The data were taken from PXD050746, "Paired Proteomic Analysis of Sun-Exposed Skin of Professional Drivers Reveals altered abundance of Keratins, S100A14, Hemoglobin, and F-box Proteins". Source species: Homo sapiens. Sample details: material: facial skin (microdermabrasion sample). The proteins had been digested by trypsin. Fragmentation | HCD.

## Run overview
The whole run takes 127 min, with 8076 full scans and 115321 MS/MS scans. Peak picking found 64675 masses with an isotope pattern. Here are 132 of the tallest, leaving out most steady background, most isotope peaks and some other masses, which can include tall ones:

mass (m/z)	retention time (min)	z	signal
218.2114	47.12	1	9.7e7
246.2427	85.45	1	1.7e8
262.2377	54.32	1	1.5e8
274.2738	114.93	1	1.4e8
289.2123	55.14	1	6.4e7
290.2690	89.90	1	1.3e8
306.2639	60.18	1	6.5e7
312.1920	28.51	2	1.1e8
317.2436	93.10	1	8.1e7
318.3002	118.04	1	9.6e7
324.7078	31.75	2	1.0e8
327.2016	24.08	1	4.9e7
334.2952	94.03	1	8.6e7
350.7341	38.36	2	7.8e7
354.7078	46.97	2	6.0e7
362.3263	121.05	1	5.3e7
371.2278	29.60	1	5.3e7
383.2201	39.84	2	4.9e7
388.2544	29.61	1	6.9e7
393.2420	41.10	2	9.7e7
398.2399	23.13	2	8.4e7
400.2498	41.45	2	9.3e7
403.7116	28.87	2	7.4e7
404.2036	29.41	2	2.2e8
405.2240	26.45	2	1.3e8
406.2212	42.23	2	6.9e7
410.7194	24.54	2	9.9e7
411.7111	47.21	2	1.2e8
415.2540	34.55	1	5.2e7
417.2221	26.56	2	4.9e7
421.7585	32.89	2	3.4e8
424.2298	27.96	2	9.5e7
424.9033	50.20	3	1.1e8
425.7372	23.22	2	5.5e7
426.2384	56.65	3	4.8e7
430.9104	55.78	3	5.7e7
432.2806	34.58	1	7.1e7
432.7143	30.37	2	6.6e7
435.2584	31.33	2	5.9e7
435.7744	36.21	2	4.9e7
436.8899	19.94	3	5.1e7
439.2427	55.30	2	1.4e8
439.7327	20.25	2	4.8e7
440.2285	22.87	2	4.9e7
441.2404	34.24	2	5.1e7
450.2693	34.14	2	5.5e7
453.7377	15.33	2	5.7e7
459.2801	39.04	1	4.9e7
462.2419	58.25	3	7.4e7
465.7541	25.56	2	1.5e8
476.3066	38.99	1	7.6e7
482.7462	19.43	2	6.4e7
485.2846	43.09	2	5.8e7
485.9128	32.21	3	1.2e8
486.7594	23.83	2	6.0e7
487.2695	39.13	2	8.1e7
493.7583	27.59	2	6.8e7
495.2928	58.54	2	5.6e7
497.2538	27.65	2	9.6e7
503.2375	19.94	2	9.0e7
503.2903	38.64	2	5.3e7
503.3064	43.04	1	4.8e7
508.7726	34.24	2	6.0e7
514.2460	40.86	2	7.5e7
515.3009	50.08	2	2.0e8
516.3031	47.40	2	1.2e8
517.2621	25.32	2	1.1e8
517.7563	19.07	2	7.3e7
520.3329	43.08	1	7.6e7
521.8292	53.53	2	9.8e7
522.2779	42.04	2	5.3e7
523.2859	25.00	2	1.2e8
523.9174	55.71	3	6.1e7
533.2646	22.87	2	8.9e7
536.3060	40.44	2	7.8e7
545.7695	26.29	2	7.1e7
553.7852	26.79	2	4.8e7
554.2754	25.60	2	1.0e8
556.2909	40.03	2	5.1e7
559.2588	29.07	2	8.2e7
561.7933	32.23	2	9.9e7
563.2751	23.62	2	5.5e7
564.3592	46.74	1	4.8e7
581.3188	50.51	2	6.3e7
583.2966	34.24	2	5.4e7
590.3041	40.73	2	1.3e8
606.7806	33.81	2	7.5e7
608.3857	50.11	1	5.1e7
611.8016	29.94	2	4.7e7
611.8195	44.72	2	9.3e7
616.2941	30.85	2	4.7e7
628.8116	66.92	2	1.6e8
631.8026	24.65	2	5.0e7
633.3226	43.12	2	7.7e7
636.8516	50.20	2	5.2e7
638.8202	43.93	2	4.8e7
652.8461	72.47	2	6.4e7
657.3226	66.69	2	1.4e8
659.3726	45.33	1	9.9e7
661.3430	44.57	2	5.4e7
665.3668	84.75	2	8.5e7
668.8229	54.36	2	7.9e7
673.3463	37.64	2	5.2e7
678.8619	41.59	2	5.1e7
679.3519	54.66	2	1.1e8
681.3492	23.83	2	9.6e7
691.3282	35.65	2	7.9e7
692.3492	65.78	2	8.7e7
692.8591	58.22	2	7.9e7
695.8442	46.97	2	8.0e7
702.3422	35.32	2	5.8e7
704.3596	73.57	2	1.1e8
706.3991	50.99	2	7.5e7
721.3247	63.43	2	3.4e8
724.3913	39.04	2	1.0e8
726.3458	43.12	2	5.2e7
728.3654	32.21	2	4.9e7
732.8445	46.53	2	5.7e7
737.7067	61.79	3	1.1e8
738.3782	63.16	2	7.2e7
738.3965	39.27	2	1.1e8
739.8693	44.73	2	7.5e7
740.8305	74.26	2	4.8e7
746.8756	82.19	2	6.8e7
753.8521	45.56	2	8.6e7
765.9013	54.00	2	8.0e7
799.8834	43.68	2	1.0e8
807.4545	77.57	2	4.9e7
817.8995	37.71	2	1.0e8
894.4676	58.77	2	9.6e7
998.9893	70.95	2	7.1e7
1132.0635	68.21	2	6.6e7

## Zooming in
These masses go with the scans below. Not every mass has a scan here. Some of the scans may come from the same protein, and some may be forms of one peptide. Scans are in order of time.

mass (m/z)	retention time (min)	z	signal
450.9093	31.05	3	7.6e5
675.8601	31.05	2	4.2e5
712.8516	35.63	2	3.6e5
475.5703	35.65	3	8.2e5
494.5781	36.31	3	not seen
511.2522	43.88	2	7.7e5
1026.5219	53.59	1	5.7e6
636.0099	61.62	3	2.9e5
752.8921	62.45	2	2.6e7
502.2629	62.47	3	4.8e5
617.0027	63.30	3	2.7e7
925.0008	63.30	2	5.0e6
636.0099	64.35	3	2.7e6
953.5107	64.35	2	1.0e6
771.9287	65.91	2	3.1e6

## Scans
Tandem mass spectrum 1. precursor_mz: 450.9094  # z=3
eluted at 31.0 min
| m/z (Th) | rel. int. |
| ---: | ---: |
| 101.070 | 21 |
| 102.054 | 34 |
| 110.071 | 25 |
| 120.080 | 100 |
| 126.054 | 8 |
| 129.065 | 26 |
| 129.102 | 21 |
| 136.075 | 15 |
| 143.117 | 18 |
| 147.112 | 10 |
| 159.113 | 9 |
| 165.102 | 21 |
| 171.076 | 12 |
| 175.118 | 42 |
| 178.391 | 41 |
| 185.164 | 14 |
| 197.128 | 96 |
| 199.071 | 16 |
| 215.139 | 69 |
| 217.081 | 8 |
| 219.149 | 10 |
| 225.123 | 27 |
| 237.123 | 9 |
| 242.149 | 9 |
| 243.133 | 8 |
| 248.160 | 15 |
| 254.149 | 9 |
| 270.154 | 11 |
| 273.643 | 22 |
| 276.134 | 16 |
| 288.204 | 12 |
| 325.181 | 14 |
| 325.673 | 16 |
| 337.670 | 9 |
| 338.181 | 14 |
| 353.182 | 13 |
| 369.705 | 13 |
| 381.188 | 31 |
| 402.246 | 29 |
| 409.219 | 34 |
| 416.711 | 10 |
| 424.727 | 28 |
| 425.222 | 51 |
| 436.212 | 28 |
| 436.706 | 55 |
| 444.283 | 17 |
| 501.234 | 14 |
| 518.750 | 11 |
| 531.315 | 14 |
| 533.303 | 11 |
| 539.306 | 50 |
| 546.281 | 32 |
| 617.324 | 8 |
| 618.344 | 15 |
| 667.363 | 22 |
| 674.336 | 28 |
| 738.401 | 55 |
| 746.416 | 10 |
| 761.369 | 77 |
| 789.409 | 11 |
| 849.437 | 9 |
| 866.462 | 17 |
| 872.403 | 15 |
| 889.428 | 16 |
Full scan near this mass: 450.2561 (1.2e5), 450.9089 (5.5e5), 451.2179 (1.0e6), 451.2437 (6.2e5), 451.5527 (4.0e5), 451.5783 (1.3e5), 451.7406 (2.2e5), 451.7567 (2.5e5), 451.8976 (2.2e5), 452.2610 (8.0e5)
Fragment assignments: 175.118 = y1, 288.204 = y2, 402.246 = y3, 539.306 = y4, 270.154 = y4^2, 667.363 = y5, 738.401 = y6, 369.705 = y6^2, 866.462 = y7, 243.133 = b2, 325.673 = y5-NH3^2, 849.437 = y7-NH3, 425.222 = y7-NH3^2, 546.281 = y9-NH3^2, 225.123 = b2-H2O, 102.054 = a1, 215.139 = a2, 101.070 = Imm-Q, 110.071 = Imm-H
Rank 1: EIELQAQHNLR
Certainty: 0.99
Protein: Keratin, type I cuticular Ha3-II (KRT33B, Q14525) (or a close relative)

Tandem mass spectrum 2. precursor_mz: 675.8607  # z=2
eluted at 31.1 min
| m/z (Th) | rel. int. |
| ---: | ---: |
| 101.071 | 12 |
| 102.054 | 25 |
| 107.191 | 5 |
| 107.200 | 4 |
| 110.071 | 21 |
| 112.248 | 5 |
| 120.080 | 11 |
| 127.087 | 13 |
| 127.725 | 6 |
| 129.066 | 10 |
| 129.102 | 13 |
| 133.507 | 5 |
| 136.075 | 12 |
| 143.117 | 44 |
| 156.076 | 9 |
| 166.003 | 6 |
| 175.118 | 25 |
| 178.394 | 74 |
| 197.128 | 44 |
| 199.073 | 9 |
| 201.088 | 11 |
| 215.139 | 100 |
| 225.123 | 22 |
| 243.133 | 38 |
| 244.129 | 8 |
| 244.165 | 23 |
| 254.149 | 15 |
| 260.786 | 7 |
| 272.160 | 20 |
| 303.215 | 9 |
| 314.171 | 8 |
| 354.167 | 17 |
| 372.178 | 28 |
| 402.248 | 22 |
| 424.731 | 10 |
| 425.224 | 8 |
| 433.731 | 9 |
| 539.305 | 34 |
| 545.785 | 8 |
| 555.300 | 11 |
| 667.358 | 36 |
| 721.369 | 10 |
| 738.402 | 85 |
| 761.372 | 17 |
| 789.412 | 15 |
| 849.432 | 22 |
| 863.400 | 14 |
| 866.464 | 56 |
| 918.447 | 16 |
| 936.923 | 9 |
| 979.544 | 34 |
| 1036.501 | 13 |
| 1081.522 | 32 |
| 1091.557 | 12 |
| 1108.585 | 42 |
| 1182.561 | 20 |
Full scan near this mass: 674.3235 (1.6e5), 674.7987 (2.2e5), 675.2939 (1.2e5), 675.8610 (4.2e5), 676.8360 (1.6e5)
Same neutral mass as scan 1, in a different charge state and at about the same time. Recurring here: scan 1's b2, y1, y3, y4, y5, y6 and y7.
Fragment assignments: 175.118 = y1, 402.248 = y3, 539.305 = y4, 667.358 = y5, 738.402 = y6, 866.464 = y7, 433.731 = y7^2, 979.544 = y8, 1108.585 = y9, 243.133 = b2, 372.178 = b3, 721.369 = y6-NH3, 849.432 = y7-NH3, 425.224 = y7-NH3^2, 1091.557 = y9-NH3, 545.785 = y9-H2O^2, 225.123 = b2-H2O, 354.167 = b3-H2O, 102.054 = a1, 215.139 = a2, 101.071 = Imm-Q, 110.071 = Imm-H
Rank 1: EIELQAQHNLR
Certainty: 0.99
Protein: Keratin, type I cuticular Ha3-II (KRT33B, Q14525) (or a close relative)

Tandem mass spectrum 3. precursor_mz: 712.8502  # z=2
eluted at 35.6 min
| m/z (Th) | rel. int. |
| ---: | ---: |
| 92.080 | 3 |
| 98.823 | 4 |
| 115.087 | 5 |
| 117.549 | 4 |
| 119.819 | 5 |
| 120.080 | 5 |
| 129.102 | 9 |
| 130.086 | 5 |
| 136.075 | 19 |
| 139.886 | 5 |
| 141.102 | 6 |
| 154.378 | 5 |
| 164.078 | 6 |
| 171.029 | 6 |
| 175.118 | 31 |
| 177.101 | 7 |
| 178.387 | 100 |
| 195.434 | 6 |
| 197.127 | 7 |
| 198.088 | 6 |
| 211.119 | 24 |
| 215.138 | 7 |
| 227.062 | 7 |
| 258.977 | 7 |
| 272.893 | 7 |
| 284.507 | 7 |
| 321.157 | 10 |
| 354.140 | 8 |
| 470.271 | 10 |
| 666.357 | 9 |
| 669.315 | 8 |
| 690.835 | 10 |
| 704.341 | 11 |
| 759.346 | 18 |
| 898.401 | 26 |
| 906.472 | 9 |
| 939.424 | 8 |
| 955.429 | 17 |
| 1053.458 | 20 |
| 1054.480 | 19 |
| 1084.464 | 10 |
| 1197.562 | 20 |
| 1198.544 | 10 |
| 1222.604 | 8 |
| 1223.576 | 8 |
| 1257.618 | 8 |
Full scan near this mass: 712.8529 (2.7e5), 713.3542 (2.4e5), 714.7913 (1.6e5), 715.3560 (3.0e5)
Fragment assignments: 175.118 = y1, 666.357 = y5, 955.429 = y7, 1084.464 = y8, 1197.562 = y9, 470.271 = b4, 759.346 = b6, 321.157 = y2-NH3, 211.119 = b2-NH3, 704.341 = precursor-NH3^2, 136.075 = Imm-Y
Rank 1: ARLEC[Carbamidomethyl]EINTYR
Certainty: 0.99
Protein: Keratin, type I cuticular Ha3-II (KRT33B, Q14525) (or a close relative)

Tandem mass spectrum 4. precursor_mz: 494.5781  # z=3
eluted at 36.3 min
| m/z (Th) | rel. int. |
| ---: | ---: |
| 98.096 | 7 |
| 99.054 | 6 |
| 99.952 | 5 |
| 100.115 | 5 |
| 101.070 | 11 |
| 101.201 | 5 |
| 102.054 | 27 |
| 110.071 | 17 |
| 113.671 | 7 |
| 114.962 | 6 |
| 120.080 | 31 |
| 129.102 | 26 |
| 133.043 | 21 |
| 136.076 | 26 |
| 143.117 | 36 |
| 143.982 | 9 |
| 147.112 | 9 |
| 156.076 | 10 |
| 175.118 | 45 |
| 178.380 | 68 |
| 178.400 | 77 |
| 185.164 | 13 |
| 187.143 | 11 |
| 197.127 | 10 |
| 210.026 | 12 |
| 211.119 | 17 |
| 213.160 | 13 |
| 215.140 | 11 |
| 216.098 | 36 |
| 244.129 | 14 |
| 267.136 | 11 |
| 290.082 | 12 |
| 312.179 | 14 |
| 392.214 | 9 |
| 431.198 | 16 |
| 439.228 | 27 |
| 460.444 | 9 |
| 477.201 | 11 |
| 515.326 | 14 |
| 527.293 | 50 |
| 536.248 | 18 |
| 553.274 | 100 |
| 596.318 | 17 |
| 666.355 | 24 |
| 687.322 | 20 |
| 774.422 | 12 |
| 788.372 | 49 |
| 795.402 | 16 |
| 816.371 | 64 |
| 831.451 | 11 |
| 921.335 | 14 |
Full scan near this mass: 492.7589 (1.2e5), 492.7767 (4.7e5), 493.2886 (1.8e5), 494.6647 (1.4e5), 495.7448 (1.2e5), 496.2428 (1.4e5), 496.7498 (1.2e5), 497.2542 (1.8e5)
Fragment assignments: 175.118 = y1, 439.228 = y3, 553.274 = y4, 666.355 = y5, 795.402 = y6, 527.293 = b4, 687.322 = b5, 816.371 = b6, 536.248 = y4-NH3, 211.119 = b2-NH3, 788.372 = a6, 102.054 = Imm-E, 133.043 = Imm-C(cam), 136.076 = Imm-Y
Rank 1: ARLE[Carbamidomethyl]C[Carbamidomethyl]EINTYR
Certainty: 0.45
Close rivals: [Carbamidomethyl]-ARLEC[Carbamidomethyl]EINTYR - 0.15
The fragments leave the site open.
Protein: Keratin, type I cuticular Ha3-II (KRT33B, Q14525) (or a close relative), if the peptide is right

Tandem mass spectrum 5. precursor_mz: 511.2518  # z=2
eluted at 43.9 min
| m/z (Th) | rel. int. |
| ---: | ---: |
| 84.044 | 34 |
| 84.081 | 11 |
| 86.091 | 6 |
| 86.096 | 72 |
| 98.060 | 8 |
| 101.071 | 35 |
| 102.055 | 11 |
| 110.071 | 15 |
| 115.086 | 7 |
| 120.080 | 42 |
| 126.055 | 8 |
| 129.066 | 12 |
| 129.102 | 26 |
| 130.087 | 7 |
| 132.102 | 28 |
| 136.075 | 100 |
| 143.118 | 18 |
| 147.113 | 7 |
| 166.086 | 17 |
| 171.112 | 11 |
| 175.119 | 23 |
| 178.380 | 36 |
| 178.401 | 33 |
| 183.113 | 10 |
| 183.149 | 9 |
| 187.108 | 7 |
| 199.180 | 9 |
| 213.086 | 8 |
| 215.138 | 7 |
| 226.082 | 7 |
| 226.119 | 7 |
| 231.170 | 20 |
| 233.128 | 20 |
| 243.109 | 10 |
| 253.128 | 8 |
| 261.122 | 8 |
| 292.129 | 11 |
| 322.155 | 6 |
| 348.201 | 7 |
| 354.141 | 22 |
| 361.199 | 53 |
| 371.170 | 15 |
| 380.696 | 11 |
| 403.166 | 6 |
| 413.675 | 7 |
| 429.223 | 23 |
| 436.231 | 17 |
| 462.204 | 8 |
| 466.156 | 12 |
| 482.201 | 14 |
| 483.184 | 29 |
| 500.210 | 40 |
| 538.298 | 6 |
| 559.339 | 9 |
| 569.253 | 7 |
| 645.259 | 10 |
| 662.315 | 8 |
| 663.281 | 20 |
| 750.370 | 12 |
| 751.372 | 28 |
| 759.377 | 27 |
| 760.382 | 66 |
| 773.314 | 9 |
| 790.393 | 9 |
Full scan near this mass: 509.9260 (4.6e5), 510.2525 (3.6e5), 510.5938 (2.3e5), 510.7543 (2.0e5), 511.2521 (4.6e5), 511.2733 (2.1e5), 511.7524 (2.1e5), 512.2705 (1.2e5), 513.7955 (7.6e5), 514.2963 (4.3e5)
Fragment assignments: 132.102 = y1, 231.170 = y2, 243.109 = b2, 371.170 = b3, 500.210 = b4, 663.281 = b5, 226.082 = b2-NH3, 354.141 = b3-NH3, 482.201 = b4-H2O, 483.184 = b4-NH3, 645.259 = b5-H2O, 773.314 = b6-H2O, 101.071 = a1, 84.044 = Imm-E-H2O, 86.096 = Imm-L/I, 102.055 = Imm-E, 136.075 = Imm-Y
Rank 1: QNQEYQVL
Certainty: 0.99
Protein: Keratin, type I cuticular Ha3-II (KRT33B, Q14525) (or a close relative)

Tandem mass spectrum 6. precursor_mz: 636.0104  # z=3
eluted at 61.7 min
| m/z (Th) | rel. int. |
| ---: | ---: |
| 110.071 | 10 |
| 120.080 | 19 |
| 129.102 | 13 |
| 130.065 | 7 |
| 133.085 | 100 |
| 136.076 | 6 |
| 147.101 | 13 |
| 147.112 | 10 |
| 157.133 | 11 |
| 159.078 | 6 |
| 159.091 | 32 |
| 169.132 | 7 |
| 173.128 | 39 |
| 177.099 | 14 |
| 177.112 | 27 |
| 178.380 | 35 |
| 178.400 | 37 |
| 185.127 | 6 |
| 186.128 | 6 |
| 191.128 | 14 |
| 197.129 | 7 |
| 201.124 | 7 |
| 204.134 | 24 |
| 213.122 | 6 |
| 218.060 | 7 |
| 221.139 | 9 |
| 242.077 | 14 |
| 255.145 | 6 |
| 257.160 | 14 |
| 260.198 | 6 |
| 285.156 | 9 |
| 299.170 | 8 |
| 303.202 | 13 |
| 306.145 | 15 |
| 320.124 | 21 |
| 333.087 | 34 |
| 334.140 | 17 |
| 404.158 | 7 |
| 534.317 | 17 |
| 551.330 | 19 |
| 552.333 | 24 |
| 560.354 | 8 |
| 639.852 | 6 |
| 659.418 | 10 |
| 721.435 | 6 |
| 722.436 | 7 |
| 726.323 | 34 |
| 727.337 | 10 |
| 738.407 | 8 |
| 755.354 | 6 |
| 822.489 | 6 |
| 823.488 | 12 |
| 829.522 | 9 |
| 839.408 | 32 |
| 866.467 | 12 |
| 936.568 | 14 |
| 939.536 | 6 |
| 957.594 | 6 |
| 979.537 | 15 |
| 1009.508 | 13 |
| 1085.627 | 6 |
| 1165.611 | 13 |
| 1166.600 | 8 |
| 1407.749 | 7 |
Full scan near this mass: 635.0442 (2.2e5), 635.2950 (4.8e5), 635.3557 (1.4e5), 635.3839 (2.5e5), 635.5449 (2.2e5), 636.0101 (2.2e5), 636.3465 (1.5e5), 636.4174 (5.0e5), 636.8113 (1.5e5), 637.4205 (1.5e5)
Fragment assignments: 738.407 = y6, 866.467 = y7, 979.537 = y8, 1165.611 = y9, 639.852 = y10^2, 1407.749 = y11, 201.124 = b2, 173.128 = a2, 110.071 = Imm-H
Rank 1: TVNALEIE[Carbamidomethyl]LQAQHNLR
Certainty: 0.40
Protein: Keratin, type I cuticular Ha3-II (KRT33B, Q14525) (or a close relative), if the peptide is right

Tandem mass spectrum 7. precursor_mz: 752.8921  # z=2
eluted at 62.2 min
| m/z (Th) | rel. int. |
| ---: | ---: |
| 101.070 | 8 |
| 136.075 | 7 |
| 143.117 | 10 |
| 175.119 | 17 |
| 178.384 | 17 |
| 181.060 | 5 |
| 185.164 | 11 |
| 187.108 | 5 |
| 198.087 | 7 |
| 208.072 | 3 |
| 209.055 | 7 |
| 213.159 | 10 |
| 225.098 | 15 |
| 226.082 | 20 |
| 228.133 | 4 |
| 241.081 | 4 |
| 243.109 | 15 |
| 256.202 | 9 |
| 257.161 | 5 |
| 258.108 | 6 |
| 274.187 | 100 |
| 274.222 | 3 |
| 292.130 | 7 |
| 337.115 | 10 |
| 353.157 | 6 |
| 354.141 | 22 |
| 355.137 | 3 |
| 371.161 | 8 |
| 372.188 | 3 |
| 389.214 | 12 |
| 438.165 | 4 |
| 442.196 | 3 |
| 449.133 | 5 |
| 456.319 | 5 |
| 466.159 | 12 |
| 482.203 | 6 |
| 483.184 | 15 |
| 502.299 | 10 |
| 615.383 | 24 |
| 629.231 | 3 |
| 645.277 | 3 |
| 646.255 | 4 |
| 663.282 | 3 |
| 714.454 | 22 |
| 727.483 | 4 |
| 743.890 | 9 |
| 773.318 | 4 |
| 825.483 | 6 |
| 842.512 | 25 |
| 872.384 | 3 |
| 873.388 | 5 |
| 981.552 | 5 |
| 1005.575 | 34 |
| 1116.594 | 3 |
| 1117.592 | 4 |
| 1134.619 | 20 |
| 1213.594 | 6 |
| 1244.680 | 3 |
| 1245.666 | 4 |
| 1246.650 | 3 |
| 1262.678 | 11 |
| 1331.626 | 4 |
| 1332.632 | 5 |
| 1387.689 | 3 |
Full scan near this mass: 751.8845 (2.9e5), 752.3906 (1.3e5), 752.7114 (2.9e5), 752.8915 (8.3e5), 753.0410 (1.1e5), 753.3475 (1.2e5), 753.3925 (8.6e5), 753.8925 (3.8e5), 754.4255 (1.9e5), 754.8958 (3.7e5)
Against scan 5, the neutral mass is about 483.28 Da heavier. Recurring here: scan 5's b2 and b5. Shifted by that mass: that scan's y1 to 615.383 (y5 here), y2 to 714.454 (y6 here).
Fragment assignments: 175.119 = y1, 274.187 = y2, 389.214 = y3, 502.299 = y4, 615.383 = y5, 714.454 = y6, 842.512 = y7, 1005.575 = y8, 1134.619 = y9, 1262.678 = y10, 243.109 = b2, 663.282 = b5, 257.161 = y2-NH3, 372.188 = y3-NH3, 825.483 = y7-NH3, 1117.592 = y9-NH3, 225.098 = b2-H2O, 226.082 = b2-NH3, 353.157 = b3-H2O, 354.141 = b3-NH3, 482.203 = b4-H2O, 483.184 = b4-NH3, 646.255 = b5-NH3, 773.318 = b6-H2O, 872.384 = b7-H2O, 1213.594 = b10-H2O, 101.070 = a1, 743.890 = precursor-H2O^2, 185.164 = internal VL-CO, 213.159 = internal VL, 228.133 = internal QV, 258.108 = internal QE, 292.130 = internal YQ, 136.075 = Imm-Y
Rank 1: QNQEYQVLLDVR
Certainty: 0.99
Protein: Keratin, type I cuticular Ha3-II (KRT33B, Q14525) (or a close relative)

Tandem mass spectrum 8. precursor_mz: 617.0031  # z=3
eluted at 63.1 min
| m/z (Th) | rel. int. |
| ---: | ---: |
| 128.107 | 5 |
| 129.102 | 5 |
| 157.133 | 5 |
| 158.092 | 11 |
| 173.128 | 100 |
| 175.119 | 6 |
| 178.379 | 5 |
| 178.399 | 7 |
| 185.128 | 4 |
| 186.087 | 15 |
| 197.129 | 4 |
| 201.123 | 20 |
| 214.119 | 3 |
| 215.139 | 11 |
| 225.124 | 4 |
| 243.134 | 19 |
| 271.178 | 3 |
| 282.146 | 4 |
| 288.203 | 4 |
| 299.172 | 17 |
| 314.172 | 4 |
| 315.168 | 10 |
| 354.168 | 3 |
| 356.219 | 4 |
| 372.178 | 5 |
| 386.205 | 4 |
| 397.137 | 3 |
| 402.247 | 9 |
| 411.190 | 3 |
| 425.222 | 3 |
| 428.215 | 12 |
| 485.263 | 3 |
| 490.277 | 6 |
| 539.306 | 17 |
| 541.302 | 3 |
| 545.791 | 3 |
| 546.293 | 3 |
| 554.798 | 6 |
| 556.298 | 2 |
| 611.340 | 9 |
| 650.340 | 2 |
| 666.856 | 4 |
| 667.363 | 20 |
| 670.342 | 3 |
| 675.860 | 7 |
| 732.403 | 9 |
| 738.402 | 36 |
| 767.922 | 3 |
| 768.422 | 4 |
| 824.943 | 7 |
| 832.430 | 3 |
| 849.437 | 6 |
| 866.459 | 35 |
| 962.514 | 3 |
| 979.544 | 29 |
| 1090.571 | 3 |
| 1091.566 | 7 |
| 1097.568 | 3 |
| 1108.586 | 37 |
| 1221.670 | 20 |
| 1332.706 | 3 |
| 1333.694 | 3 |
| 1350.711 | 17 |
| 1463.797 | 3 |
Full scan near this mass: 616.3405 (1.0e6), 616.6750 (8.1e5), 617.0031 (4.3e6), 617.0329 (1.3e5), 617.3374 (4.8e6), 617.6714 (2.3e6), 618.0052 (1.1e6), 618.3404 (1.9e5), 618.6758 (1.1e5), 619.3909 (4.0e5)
Relative to scan 2, this peptide measures about 498.28 Da heavier. The peaks in common include scan 2's y1, y3, y4, y5, y6, y7, y8 and y9.
Fragment assignments: 175.119 = y1, 288.203 = y2, 402.247 = y3, 539.306 = y4, 667.363 = y5, 738.402 = y6, 866.459 = y7, 979.544 = y8, 490.277 = y8^2, 1108.586 = y9, 554.798 = y9^2, 1221.670 = y10, 611.340 = y10^2, 1350.711 = y11, 675.860 = y11^2, 1463.797 = y12, 732.403 = y12^2, 767.922 = y13^2, 824.943 = y14^2, 201.123 = b2, 315.168 = b3, 386.205 = b4, 158.092 = y1-NH3, 271.178 = y2-NH3, 650.340 = y5-NH3, 849.437 = y7-NH3, 425.222 = y7-NH3^2, 962.514 = y8-NH3, 1090.571 = y9-H2O, 1091.566 = y9-NH3, 545.791 = y9-H2O^2, 1332.706 = y11-H2O, 1333.694 = y11-NH3, 666.856 = y11-H2O^2, 173.128 = a2, 157.133 = internal AL-CO, 185.128 = internal AL, 186.087 = internal NA, 214.119 = internal VN, 215.139 = internal LE-CO, 225.124 = internal LE-H2O, 243.134 = internal LE, 299.172 = internal NAL, 314.172 = internal ALE, 354.168 = internal EIE-H2O, 356.219 = internal LEI, 372.178 = internal EIE, 428.215 = internal NALE, 485.263 = internal LEIE, 546.293 = y9-H2O^2 iso1, 768.422 = y13^2 iso1
Rank 1: TVNALEIELQAQHNLR
Certainty: 0.99
Protein: Keratin, type I cuticular Ha3-II (KRT33B, Q14525) (or a close relative)

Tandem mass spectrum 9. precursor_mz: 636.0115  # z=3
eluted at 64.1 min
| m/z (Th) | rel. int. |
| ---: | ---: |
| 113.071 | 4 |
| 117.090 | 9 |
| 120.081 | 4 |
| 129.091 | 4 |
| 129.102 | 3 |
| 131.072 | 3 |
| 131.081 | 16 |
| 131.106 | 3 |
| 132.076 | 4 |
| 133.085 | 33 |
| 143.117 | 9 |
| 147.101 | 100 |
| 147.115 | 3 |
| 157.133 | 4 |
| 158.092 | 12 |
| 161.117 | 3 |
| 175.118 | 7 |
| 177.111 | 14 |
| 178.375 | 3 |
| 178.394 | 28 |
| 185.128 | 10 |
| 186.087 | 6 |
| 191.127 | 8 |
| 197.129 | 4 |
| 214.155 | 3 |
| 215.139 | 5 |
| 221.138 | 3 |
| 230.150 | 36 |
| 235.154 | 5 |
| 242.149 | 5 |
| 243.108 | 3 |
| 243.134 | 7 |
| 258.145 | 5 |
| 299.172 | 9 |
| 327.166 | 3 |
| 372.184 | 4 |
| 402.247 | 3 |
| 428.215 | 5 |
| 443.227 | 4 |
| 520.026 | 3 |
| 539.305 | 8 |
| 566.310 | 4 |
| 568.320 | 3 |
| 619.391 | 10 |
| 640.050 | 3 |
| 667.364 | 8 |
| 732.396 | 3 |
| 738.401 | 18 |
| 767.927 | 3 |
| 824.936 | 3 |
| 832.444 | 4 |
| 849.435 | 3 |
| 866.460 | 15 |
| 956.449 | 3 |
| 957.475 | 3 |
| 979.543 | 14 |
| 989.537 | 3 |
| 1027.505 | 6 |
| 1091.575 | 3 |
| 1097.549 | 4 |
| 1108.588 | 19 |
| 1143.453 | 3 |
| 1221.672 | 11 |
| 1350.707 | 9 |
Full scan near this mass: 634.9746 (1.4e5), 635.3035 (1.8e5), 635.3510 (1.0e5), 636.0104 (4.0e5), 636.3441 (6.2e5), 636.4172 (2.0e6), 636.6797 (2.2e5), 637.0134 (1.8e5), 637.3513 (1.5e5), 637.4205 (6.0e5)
Compared with scan 8, this peptide measures about 57.03 Da heavier. Shared peaks include scan 8's y7, y8, y9, y10, y11, y12^2, y13^2 and y14^2. Moved by the same mass: scan 8's b2 to 258.145, b3 to 372.184, b4 to 443.227.
Fragment assignments: 175.118 = y1, 402.247 = y3, 539.305 = y4, 667.364 = y5, 738.401 = y6, 866.460 = y7, 979.543 = y8, 1108.588 = y9, 1221.672 = y10, 1350.707 = y11, 732.396 = y12^2, 767.927 = y13^2, 824.936 = y14^2, 258.145 = b2, 372.184 = b3, 443.227 = b4, 158.092 = y1-NH3, 849.435 = y7-NH3, 1091.575 = y9-NH3, 131.081 = a1, 230.150 = a2, 299.172 = internal NAL, 428.215 = internal NALE
Rank 1: [Carbamidomethyl]-TVNALEIELQAQHNLR
Certainty: 0.70
Protein: Keratin, type I cuticular Ha3-II (KRT33B, Q14525) (or a close relative), if the peptide is right

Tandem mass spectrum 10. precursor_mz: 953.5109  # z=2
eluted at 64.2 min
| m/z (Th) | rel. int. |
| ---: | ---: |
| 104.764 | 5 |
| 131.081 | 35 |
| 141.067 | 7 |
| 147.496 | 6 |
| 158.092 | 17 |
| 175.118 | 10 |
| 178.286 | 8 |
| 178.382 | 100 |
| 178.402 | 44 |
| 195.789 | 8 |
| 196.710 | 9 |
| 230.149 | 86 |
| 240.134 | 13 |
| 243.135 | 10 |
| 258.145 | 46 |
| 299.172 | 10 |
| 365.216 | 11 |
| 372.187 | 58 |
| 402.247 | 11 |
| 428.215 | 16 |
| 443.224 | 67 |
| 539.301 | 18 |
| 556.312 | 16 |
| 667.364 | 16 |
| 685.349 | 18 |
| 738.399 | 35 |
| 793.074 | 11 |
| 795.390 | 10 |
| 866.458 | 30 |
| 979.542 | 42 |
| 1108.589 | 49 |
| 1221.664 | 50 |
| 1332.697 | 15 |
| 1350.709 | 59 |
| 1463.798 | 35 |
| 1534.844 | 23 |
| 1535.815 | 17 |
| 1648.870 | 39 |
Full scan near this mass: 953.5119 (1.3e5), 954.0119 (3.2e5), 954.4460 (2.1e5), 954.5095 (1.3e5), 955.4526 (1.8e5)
Relative to scan 8, the neutral mass is about 57.02 Da heavier. Shared peaks include scan 8's y5, y6, y7, y8, y9, y10, y11 and y12. Moved by the same mass: scan 8's b2 to 258.145, b3 to 372.187, b4 to 443.224.
Fragment assignments: 175.118 = y1, 402.247 = y3, 539.301 = y4, 667.364 = y5, 738.399 = y6, 866.458 = y7, 979.542 = y8, 1108.589 = y9, 1221.664 = y10, 1350.709 = y11, 1463.798 = y12, 1534.844 = y13, 1648.870 = y14, 258.145 = b2, 372.187 = b3, 443.224 = b4, 556.312 = b5, 685.349 = b6, 158.092 = y1-NH3, 1332.697 = y11-H2O, 240.134 = b2-H2O, 131.081 = a1, 230.149 = a2, 243.135 = internal LE, 299.172 = internal NAL, 428.215 = internal NALE
Rank 1: [Carbamidomethyl]-TVNALEIELQAQHNLR
Certainty: 0.75
Protein: Keratin, type I cuticular Ha3-II (KRT33B, Q14525) (or a close relative), if the peptide is right

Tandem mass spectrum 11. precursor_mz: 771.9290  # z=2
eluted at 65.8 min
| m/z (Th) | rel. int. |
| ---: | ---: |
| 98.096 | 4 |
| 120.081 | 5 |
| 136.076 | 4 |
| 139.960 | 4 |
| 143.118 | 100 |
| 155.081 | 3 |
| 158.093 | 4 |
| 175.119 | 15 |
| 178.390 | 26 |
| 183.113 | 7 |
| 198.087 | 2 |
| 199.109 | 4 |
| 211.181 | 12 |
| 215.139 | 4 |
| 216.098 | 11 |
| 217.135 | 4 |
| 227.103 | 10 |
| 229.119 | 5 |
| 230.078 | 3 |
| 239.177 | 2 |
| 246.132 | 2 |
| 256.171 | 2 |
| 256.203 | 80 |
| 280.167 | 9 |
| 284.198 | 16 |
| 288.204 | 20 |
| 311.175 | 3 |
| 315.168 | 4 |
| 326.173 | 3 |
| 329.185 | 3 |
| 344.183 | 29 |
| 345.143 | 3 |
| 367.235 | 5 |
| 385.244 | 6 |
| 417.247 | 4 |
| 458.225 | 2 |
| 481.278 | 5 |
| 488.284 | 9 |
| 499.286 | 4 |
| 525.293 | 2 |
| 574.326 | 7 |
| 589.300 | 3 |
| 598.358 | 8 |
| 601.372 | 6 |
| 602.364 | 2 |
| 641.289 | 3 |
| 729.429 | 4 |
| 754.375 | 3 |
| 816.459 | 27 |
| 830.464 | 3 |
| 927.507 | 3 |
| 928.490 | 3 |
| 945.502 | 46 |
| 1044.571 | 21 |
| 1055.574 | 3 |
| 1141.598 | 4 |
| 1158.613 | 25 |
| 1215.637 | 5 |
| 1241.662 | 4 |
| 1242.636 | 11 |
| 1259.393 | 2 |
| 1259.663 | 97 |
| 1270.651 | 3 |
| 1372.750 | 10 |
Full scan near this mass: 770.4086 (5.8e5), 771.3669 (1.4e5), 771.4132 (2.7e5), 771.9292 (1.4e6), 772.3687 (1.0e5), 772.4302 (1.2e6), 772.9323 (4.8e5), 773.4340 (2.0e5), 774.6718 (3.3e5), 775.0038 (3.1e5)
Fragment assignments: 175.119 = y1, 288.204 = y2, 417.247 = y3, 488.284 = y4, 601.372 = y5, 729.429 = y6, 816.459 = y7, 945.502 = y8, 1044.571 = y9, 1158.613 = y10, 1259.663 = y11, 1372.750 = y12, 284.198 = b2, 385.244 = b3, 499.286 = b4, 598.358 = b5, 1055.574 = b9, 158.093 = y1-NH3, 1141.598 = y10-NH3, 1241.662 = y11-H2O, 1242.636 = y11-NH3, 367.235 = b3-H2O, 481.278 = b4-H2O, 143.118 = a1, 256.203 = a2, 198.087 = internal TN-H2O, 215.139 = internal IT, 216.098 = internal TN, 229.119 = internal VE, 315.168 = internal TNV, 329.185 = internal ITN, 345.143 = internal ESQ, 458.225 = internal ESQL
Rank 1: [Carbamidomethyl]-LITNVESQLAEIR
Certainty: 0.80
Protein: Keratin, type I cuticular Ha3-II (KRT33B, Q14525) (or a close relative), if the peptide is right

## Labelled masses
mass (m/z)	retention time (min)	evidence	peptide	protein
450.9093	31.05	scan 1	EIELQAQHNLR	KRT33B (or a close relative)
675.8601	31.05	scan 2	EIELQAQHNLR	KRT33B (or a close relative)
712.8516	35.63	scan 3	ARLEC[Carbamidomethyl]EINTYR	KRT33B (or a close relative)
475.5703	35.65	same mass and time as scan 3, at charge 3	ARLEC[Carbamidomethyl]EINTYR	KRT33B (or a close relative)
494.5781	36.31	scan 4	ARLE[Carbamidomethyl]C[Carbamidomethyl]EINTYR (only a guess)	KRT33B (or a close relative), if the peptide is right
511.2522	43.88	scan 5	QNQEYQVL	KRT33B (or a close relative)
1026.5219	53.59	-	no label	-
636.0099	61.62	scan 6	TVNALEIE[Carbamidomethyl]LQAQHNLR (only a guess)	KRT33B (or a close relative), if the peptide is right
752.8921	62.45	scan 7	QNQEYQVLLDVR	KRT33B (or a close relative)
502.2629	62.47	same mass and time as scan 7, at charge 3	QNQEYQVLLDVR	KRT33B (or a close relative)
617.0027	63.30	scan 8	TVNALEIELQAQHNLR	KRT33B (or a close relative)
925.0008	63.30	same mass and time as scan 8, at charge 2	TVNALEIELQAQHNLR	KRT33B (or a close relative)
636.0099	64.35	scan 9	[Carbamidomethyl]-TVNALEIELQAQHNLR (uncertain)	KRT33B (or a close relative), if the peptide is right
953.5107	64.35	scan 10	[Carbamidomethyl]-TVNALEIELQAQHNLR (uncertain)	KRT33B (or a close relative), if the peptide is right
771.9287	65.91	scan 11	[Carbamidomethyl]-LITNVESQLAEIR (uncertain)	KRT33B (or a close relative), if the peptide is right

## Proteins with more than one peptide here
- Scans 1, 2, 3, 5, 7 and 8: 5 peptides of Keratin, type I cuticular Ha3-II (KRT33B, Q14525). These scans cover residues 278-293 and 335-357 of its 404 residues. Each could also come from a close relative. Scans 4, 6, 9, 10 and 11 may belong here too.